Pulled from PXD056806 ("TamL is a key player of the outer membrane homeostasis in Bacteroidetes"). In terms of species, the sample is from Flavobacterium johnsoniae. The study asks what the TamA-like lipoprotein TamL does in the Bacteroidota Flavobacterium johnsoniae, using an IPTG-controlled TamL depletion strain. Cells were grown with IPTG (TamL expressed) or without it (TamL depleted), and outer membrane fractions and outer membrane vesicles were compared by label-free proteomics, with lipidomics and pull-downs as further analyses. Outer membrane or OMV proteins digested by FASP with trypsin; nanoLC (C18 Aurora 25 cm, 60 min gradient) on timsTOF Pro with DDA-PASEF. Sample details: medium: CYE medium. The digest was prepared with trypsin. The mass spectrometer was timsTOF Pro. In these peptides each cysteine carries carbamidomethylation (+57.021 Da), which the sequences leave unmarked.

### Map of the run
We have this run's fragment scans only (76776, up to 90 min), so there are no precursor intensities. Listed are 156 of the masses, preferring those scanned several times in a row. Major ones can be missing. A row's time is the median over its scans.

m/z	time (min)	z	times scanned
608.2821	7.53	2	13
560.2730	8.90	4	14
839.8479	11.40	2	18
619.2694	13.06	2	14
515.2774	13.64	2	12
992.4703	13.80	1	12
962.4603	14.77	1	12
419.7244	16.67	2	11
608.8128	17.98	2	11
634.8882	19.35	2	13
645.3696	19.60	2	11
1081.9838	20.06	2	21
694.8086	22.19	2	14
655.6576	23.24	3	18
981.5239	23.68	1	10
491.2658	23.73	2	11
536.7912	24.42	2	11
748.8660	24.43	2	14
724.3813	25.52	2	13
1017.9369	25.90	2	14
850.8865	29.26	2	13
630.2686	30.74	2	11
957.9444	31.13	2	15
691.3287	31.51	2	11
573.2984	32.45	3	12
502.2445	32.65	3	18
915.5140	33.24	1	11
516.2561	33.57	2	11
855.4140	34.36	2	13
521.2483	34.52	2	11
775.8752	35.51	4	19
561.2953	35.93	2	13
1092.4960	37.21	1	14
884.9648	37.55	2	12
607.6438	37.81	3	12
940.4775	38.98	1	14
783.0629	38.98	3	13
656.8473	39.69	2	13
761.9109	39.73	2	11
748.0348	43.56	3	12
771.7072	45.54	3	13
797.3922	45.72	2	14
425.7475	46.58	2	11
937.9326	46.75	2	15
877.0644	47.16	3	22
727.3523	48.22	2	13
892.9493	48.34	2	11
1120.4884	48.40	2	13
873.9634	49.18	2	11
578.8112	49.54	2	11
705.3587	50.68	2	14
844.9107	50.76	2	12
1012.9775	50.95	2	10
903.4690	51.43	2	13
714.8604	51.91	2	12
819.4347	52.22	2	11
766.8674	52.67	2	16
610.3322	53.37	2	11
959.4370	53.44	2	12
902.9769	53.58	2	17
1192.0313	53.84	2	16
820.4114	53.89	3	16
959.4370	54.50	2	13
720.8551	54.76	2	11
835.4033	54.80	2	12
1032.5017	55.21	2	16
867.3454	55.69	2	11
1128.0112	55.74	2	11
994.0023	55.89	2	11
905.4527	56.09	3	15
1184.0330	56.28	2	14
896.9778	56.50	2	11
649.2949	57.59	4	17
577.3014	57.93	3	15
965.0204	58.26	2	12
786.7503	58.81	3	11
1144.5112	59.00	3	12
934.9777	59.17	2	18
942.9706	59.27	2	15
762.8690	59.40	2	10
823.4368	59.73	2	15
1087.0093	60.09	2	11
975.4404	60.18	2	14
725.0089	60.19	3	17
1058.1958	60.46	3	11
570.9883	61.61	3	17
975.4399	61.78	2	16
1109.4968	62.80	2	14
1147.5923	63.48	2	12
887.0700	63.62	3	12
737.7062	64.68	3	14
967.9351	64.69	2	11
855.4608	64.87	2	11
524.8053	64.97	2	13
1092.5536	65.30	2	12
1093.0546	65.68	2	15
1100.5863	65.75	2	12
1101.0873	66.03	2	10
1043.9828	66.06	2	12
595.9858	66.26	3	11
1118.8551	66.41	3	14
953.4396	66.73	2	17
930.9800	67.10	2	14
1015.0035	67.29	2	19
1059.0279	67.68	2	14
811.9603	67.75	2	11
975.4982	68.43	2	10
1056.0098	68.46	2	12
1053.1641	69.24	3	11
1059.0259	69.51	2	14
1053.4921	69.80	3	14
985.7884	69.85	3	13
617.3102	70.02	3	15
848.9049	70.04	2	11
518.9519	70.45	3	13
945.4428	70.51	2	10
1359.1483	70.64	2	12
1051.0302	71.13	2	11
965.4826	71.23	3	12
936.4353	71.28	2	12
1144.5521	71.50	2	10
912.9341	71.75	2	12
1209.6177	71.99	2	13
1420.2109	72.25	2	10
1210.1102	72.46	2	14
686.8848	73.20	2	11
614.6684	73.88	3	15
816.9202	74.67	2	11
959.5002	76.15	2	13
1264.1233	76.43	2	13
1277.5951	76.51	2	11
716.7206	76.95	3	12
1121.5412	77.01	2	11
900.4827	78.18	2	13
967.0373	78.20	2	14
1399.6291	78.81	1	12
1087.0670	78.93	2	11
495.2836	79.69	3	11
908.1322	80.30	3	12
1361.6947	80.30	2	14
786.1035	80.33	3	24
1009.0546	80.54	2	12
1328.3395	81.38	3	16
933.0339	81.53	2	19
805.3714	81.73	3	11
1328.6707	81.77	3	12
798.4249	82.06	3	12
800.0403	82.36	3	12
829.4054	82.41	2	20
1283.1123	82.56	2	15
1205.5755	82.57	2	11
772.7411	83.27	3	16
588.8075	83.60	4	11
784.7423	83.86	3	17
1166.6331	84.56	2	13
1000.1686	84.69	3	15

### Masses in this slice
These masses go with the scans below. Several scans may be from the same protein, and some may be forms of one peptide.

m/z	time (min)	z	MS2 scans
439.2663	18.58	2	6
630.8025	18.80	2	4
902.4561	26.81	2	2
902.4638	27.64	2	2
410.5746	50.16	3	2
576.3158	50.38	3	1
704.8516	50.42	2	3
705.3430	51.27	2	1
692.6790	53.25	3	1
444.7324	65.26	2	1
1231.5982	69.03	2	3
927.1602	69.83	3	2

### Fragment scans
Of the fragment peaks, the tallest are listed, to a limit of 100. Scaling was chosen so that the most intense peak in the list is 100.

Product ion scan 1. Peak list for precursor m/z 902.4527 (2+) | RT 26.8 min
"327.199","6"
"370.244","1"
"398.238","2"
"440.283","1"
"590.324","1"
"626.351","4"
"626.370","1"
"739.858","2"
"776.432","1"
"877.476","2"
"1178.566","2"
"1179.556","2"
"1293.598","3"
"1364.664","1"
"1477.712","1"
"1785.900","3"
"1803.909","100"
Ion assignments:
- y5, 590.32
- y7, 776.43
- y8, 877.48
- y11, 1178.57
- y12, 1293.60
- y14, 1477.71
- b3, 327.20
- b4, 440.28
- b6, 626.35
- parent, 1803.91
Best candidate: LNVIAN(+0.98)GEDTSVNKNSK (90%)

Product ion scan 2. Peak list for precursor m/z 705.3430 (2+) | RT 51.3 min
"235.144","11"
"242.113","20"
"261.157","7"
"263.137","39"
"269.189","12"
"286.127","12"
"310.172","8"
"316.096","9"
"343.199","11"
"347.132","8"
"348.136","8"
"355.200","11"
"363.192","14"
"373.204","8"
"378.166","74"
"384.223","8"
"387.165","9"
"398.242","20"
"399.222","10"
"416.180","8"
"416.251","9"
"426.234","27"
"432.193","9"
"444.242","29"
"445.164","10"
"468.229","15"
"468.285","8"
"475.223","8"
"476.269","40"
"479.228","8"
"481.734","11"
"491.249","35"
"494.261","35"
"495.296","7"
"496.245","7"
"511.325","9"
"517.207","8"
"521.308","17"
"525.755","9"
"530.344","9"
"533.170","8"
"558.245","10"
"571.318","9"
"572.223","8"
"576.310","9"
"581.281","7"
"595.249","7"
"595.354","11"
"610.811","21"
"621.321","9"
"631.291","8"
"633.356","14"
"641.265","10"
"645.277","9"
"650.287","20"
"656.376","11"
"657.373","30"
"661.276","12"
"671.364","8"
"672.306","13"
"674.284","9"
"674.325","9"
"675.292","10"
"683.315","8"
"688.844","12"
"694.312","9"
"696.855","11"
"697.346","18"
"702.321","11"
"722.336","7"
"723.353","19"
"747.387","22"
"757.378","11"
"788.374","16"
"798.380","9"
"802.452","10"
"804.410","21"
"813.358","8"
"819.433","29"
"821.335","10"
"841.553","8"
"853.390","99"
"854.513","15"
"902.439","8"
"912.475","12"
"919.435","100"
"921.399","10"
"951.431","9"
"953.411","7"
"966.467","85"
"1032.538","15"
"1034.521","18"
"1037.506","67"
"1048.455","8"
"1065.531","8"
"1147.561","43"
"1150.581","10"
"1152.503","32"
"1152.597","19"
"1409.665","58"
Ion assignments:
- y3, 363.19
- y4, 476.27
- y7, 747.39
- y8, 804.41
- y9, 919.44
- y10, 1032.54
- y11, 1147.56
- b2, 263.14
- b3, 378.17
- b4, 491.25
- b6-18, 645.28
- a2, 235.14
Best candidate: YVDLN(+0.98)GDGVIDTK (99%)

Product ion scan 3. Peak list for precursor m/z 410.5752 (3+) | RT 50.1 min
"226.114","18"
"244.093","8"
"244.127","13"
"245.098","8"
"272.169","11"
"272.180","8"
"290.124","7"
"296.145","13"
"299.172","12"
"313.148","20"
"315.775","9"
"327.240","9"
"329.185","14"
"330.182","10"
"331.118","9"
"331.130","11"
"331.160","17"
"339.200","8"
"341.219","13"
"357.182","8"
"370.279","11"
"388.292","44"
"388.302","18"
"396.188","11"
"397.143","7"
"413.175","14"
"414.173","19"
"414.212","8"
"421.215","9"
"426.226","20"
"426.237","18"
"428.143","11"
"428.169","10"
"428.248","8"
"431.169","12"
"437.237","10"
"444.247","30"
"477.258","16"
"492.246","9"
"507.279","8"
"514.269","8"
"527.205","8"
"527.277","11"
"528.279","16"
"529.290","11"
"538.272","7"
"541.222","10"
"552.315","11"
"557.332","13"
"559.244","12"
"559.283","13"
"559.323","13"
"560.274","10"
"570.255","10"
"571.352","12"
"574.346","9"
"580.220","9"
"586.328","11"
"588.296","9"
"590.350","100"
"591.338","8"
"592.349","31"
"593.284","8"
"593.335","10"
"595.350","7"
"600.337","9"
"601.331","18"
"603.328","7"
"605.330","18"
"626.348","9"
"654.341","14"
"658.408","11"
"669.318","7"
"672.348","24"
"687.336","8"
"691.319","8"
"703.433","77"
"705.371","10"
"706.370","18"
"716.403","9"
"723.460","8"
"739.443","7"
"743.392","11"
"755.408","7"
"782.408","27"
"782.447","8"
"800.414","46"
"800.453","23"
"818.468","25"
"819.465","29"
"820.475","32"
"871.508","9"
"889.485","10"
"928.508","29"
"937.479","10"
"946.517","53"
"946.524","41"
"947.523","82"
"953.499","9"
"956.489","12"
Ion assignments:
- y3, 388.29
- y5, 590.35
- y6, 703.43
- y7, 818.47
- y8, 889.49
- y9, 946.52
- b4, 341.22
- b6, 527.28
- y3-18, 370.28
- y7-18, 800.45
- y9-18, 928.51
- b10-17, 953.50
- b10-17^2, 477.26
- GAD internal, 244.09
- GLGA internal, 299.17
- SDK-18 internal, 313.15
- SDK internal, 331.16
- LSDK internal, 444.25
Best candidate: IGLGADLSDKIK (99%)

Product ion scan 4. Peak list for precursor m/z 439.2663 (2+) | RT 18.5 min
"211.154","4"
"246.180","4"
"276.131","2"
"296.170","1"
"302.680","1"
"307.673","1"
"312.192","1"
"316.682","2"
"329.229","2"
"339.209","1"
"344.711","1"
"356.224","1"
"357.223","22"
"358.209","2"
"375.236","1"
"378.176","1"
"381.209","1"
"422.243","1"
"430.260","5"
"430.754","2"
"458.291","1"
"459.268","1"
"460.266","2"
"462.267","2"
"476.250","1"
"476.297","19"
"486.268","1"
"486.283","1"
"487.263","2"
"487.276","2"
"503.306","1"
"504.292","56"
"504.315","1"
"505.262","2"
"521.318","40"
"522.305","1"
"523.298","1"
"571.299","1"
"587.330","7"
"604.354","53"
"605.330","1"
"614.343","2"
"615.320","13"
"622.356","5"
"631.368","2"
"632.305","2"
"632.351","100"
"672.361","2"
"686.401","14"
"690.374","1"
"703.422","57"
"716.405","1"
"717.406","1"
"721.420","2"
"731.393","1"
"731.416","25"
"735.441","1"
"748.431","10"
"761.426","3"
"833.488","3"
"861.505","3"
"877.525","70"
Ion assignments:
- y2, 246.18
- y4, 521.32
- y5, 622.36
- y6, 721.42
- b3, 357.22
- b4, 504.29
- b5, 632.35
- b5^2, 316.68
- b6, 731.42
- y5-18, 604.35
- y5-17, 605.33
- y5-18^2, 302.68
- y6-18, 703.42
- b3-18, 339.21
- b4-18, 486.28
- b4-17, 487.26
- b5-18, 614.34
- b5-17, 615.32
- b5-18^2, 307.67
- a3, 329.23
- a4, 476.30
- parent-18^2, 430.26
- parent-17^2, 430.75
- parent, 877.53
- VTFQ internal, 476.25
Best candidate: RVTFQVK (99%)

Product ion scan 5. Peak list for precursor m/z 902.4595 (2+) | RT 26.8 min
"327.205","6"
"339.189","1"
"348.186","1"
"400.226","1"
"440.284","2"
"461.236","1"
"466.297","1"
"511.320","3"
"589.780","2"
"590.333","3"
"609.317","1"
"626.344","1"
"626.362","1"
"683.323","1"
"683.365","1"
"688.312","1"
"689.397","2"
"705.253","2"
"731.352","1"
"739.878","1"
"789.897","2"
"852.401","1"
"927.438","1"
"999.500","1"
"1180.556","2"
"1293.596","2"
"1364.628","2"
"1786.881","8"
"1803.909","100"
Same precursor as scan 1 and at about the same time. The peaks in common include that scan's b3, b4, b6, y5 and y12.
Ion assignments:
- y3, 348.19
- y5, 590.33
- y6, 689.40
- y11^2, 589.78
- y12, 1293.60
- y13, 1364.63
- b3, 327.21
- b4, 440.28
- b5, 511.32
- b6, 626.34
- b7, 683.37
- b9, 927.44
- b6-17, 609.32
- parent, 1803.91
Best candidate: LNVIAN(+0.98)GEDTSVNKNSK (99%)

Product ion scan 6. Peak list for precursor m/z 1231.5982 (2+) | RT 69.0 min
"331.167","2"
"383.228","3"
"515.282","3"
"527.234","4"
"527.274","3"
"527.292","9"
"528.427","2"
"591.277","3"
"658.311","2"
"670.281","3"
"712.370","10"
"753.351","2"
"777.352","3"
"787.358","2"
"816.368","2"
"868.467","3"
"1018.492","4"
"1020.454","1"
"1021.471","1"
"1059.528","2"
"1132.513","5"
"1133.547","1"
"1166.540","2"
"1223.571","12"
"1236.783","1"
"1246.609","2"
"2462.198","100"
Ion assignments:
- y5, 527.29
- y7, 712.37
- y9, 868.47
- b6, 658.31
- b8, 816.37
- b10, 1020.45
- b11, 1133.55
- parent, 2462.20
Best candidate: VTEVNN(+0.98)GTGFIEGGAFGVGQPAPSR (60%); else VTEVN(+0.98)NGTGFIEGGAFGVGQPAPSR (25%)
Positional isomers that this scan does not fully resolve.

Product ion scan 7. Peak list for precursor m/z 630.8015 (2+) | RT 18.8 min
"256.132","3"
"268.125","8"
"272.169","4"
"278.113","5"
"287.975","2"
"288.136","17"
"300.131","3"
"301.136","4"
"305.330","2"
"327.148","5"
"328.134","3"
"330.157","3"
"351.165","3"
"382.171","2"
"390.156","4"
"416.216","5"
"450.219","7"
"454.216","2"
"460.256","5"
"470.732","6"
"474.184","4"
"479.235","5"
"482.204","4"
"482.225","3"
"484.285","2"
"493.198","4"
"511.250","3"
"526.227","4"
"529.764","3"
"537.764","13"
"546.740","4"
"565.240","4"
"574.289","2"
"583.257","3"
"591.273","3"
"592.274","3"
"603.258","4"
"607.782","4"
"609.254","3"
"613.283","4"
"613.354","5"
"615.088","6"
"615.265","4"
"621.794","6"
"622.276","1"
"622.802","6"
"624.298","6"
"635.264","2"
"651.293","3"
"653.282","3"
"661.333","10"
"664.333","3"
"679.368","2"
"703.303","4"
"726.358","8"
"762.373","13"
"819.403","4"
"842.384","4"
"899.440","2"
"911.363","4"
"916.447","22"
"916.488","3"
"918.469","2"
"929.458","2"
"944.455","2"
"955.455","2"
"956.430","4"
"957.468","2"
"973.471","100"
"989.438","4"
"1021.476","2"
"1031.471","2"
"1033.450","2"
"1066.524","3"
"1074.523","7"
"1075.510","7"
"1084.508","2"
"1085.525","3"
Ion assignments:
- y2, 272.17
- y4, 460.26
- y5, 574.29
- y6, 661.33
- y7, 762.37
- y8, 819.40
- y9, 916.45
- y10, 973.47
- y11, 1074.52
- y11^2, 537.76
- b2, 288.14
- b10, 989.44
- y9-17^2, 450.22
- y10-18, 955.46
- y10-17, 956.43
- b3-18, 327.15
- parent-18^2, 621.79
- TGP internal, 256.13
Best candidate: WTGPGTSNSTPR (99%)

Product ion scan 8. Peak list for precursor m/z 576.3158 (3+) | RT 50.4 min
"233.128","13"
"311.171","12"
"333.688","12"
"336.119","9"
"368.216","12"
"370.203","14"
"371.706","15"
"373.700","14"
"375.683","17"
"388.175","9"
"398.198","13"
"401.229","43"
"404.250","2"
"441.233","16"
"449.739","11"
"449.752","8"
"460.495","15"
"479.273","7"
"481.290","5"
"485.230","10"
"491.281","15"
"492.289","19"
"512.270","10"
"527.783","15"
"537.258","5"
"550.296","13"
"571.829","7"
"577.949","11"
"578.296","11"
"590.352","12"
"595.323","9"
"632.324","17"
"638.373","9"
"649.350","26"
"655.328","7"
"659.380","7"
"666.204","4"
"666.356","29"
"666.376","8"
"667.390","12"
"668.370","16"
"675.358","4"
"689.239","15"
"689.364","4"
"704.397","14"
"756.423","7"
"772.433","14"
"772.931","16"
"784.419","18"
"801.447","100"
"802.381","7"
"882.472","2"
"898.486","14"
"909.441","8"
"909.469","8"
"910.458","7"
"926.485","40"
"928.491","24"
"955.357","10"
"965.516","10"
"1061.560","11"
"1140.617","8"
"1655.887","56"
Ion assignments:
- y4, 404.25
- y5, 491.28
- y6, 590.35
- y7, 704.40
- y8, 801.45
- y8^2, 401.23
- y10, 1061.56
- y16, 1655.89
- b7, 666.38
- b7^2, 333.69
- b9, 926.49
- b10^2, 512.27
- y8-17, 784.42
- b7-17, 649.35
- b8-17^2, 373.70
- b9-17, 909.47
- a7, 638.37
- a9, 898.49
- PNV internal, 311.17
Best candidate: ANGGRPLPYPNVSSLGK (90%)

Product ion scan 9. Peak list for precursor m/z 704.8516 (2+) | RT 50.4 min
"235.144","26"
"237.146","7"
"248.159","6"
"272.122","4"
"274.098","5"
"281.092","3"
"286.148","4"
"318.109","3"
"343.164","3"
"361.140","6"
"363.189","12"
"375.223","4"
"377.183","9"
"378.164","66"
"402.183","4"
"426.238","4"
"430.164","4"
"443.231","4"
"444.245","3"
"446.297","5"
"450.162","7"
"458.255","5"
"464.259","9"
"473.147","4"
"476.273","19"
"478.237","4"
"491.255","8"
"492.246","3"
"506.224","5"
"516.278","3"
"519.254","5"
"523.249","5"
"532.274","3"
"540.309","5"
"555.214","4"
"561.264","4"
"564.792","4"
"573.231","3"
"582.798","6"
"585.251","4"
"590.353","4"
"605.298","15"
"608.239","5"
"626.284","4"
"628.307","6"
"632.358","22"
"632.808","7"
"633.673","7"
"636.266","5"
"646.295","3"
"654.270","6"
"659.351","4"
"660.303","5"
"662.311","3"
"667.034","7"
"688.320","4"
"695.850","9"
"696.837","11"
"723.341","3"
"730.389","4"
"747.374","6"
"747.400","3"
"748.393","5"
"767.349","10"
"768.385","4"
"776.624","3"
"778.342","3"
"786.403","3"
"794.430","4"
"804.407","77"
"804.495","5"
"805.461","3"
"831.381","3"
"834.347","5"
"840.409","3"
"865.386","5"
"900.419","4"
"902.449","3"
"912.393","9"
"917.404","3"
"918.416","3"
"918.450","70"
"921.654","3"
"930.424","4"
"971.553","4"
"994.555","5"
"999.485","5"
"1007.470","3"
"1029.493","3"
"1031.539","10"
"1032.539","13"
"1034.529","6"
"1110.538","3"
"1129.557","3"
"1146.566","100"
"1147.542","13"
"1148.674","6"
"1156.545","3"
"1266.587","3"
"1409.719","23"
Against scan 2, the neutral mass is about 0.98 Da lighter. Shared peaks include scan 2's b3, b4, y3, y4, y7 and y8. Moved by the same mass: scan 2's y9 to 918.45, y10 to 1031.54, y11 to 1146.57.
Ion assignments:
- y2, 248.16
- y3, 363.19
- y4, 476.27
- y6, 632.36
- y7, 747.40
- y8, 804.41
- y9, 918.45
- y10, 1031.54
- y10^2, 516.28
- y11, 1146.57
- b3, 378.16
- b4, 491.26
- b5, 605.30
- b6, 662.31
- b8, 834.35
- y4-18, 458.26
- y8-18, 786.40
- y11-17, 1129.56
- b10-17, 1029.49
- a2, 235.14
- parent-18^2, 695.85
- DGV internal, 272.12
- DLN internal, 343.16
Best candidate: YVDLNGDGVIDTK (99%)

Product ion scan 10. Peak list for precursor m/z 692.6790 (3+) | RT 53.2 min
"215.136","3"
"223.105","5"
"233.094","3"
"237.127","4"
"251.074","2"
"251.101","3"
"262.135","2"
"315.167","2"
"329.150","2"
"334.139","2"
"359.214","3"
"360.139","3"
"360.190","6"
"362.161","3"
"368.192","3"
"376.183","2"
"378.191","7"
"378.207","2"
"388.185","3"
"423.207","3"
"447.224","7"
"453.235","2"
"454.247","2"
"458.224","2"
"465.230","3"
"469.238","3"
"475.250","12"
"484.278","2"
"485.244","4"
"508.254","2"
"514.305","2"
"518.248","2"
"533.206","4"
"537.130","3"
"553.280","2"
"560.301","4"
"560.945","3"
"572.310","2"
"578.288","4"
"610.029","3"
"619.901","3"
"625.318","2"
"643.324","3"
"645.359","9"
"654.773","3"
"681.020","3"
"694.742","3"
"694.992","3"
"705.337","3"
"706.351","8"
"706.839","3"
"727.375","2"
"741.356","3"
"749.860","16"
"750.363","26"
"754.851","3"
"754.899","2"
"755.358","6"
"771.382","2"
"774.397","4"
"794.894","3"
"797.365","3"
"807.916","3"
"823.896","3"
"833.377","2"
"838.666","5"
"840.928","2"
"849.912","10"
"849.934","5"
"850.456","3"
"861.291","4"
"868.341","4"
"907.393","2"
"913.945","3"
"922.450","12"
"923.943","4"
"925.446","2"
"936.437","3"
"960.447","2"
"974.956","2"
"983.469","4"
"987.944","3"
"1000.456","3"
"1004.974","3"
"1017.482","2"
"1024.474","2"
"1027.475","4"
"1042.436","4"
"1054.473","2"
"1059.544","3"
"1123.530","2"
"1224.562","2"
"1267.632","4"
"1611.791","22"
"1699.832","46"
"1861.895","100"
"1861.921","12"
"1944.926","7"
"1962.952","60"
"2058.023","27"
Ion assignments:
- y2, 262.14
- y4, 376.18
- y5, 475.25
- y7, 645.36
- y8, 774.40
- y10, 1017.48
- y12, 1267.63
- y14^2, 706.35
- y15^2, 749.86
- y16, 1611.79
- y17^2, 849.91
- y18, 1861.90
- y19, 1962.95
- b2, 215.14
- b3, 378.21
- b4, 465.23
- b10, 1059.54
- y5-17, 458.22
- y10-17, 1000.46
- y12-18^2, 625.32
- y15-17^2, 741.36
- y17-18^2, 840.93
- y18-18^2, 922.45
- y19-18, 1944.93
- b3-18, 360.19
- b4-18, 447.22
- b5-18, 560.30
- YS-28 internal, 223.11
- YS-18 internal, 233.09
- YS internal, 251.10
- y15^2 isotope, 750.36
Best candidate: ITYSISGSHLDQEGIVGGDK (99%)

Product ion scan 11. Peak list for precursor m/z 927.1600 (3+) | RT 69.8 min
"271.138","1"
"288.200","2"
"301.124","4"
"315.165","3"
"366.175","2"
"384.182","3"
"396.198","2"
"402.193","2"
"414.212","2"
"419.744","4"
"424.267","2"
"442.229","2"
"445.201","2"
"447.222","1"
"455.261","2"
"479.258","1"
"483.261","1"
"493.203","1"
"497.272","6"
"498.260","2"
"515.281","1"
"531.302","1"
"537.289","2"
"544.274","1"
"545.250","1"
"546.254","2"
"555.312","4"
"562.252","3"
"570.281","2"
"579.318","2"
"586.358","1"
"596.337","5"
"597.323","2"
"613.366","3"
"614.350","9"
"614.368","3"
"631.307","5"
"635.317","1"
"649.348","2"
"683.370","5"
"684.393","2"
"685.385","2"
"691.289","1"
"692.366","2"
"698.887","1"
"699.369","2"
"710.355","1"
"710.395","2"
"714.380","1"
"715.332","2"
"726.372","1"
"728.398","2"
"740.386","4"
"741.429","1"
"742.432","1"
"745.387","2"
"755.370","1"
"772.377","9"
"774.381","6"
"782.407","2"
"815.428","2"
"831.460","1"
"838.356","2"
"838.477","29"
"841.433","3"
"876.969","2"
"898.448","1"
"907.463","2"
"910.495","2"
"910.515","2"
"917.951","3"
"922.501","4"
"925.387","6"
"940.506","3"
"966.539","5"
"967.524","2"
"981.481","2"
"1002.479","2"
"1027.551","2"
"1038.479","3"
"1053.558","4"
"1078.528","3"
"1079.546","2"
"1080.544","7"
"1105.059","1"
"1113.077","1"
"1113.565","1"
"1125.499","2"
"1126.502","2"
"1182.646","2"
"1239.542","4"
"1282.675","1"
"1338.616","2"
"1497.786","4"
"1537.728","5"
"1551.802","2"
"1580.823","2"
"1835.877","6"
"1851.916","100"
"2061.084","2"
Ion assignments:
- y2, 288.20
- y5, 613.37
- y6, 684.39
- y7, 741.43
- y8, 838.48
- y8^2, 419.74
- y9^2, 455.26
- y10, 966.54
- y11, 1053.56
- y13, 1282.68
- y14^2, 692.37
- y18^2, 876.97
- y23^2, 1113.08
- b4, 442.23
- b5, 555.31
- b6, 683.37
- b7, 740.39
- b8, 841.43
- b9, 940.51
- b10, 1027.55
- b15, 1497.79
- y5-17, 596.34
- b9-18, 922.50
- b16-18, 1580.82
- GVN internal, 271.14
Best candidate: IEQALQGTVSGVNVTTQSGAPGAPLDIR (99%)
Probable second peptide in the scan: NSLSLVNSISFEDGNEK, 2+, precursor 926.95. Ions: b3 315.17, y4 447.22, b5 515.28, b6 614.35, y6 691.29, b8 815.43, y7 838.36, y8 925.39, y10 1125.50, y11 1239.54, y12 1338.62

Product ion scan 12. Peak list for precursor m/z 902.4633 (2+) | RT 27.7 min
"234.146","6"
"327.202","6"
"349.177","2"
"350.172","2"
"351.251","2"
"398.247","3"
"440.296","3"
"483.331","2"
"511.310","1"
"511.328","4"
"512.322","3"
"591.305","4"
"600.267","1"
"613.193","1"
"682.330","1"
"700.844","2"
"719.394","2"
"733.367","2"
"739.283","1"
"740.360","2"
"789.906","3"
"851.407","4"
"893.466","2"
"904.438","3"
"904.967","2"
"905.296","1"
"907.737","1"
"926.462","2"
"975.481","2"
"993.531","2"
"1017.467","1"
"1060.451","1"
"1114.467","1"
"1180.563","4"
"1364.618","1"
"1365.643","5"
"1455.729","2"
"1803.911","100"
The same precursor as scan 5. A modification may sit on another residue here, which would move the fragments between the two sites. The peaks in common include scan 5's b3, b5 and y13.
Ion assignments:
- y2, 234.15
- y3, 349.18
- y5, 591.31
- y13, 1364.62
- b3, 327.20
- b5, 511.33
- b9, 926.46
- b14, 1455.73
- y9-18, 975.48
- a5, 483.33
- parent-18^2, 893.47
- parent, 1803.91
Best candidate: LNVIANGEDTSVNKN(+0.98)SK (80%)

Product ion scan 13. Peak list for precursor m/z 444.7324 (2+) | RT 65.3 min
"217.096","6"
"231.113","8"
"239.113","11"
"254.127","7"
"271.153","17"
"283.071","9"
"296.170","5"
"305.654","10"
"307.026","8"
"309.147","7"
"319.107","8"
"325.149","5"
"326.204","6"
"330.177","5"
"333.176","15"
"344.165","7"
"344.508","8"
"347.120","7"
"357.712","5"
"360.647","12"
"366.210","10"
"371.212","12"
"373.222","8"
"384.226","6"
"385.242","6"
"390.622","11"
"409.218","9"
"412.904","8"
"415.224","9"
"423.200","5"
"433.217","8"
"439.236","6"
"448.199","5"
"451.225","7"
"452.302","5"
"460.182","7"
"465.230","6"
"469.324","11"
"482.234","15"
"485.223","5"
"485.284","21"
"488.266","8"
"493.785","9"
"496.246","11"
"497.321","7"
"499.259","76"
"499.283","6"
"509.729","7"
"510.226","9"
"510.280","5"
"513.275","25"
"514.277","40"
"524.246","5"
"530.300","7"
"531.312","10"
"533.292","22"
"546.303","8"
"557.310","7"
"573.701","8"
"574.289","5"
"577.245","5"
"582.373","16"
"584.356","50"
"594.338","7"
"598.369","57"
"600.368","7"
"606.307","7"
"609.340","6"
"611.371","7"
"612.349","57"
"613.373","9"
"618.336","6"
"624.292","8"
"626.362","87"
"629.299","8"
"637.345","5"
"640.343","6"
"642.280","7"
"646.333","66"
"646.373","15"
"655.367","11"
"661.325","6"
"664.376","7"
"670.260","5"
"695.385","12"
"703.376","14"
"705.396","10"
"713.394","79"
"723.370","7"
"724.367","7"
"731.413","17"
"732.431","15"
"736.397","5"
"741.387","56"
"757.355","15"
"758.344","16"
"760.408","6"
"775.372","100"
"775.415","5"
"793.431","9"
Ion assignments: no ion series assigned
Best candidate: not identified

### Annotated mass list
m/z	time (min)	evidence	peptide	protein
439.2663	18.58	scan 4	RVTFQVK	OmpA-OmpF porin, OOP family (A0A1M6V170)
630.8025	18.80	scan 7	WTGPGTSNSTPR	SusC-like TonB-dependent receptor (A5FH56)
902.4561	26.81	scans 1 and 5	LNVIAN(+0.98)GEDTSVNKNSK	OmpA-OmpF porin, OOP family (A0A1M6V170)
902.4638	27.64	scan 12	LNVIANGEDTSVNKN(+0.98)SK (uncertain)	OmpA-OmpF porin, OOP family (A0A1M6V170), if the peptide is right
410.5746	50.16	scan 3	IGLGADLSDKIK	SusC-like TonB-dependent receptor (A5FH56)
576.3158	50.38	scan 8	ANGGRPLPYPNVSSLGK	SusC-like TonB-dependent receptor (A5FH56)
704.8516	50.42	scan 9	YVDLNGDGVIDTK	SusC-like TonB-dependent receptor (A5FH56)
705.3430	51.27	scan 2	YVDLN(+0.98)GDGVIDTK	SusC-like TonB-dependent receptor (A5FH56)
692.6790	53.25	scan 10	ITYSISGSHLDQEGIVGGDK	SusC-like TonB-dependent receptor (A5FH56)
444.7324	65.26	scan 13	unknown	-
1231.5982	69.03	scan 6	VTEVNN(+0.98)GTGFIEGGAFGVGQPAPSR (site uncertain)	SusC-like TonB-dependent receptor (A5FH56)
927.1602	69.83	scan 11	IEQALQGTVSGVNVTTQSGAPGAPLDIR	SusC-like TonB-dependent receptor (A5FH56)

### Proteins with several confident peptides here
- Scans 1, 4 and 5: 2 peptides of OmpA-OmpF porin, OOP family (SAMN05444388_104169, A0A1M6V170). These scans cover residues 390-406 and 414-420 of its 420 residues. Scan 12 may belong here too.
- Scans 2, 3, 6, 7, 8, 9, 10 and 11: 7 peptides of SusC-like TonB-dependent receptor (Fjoh_2431, A5FH56). These scans cover residues 135-162, 263-279, 307-326, 336-347, 762-786, 831-843 and 903-914 of its 1011 residues.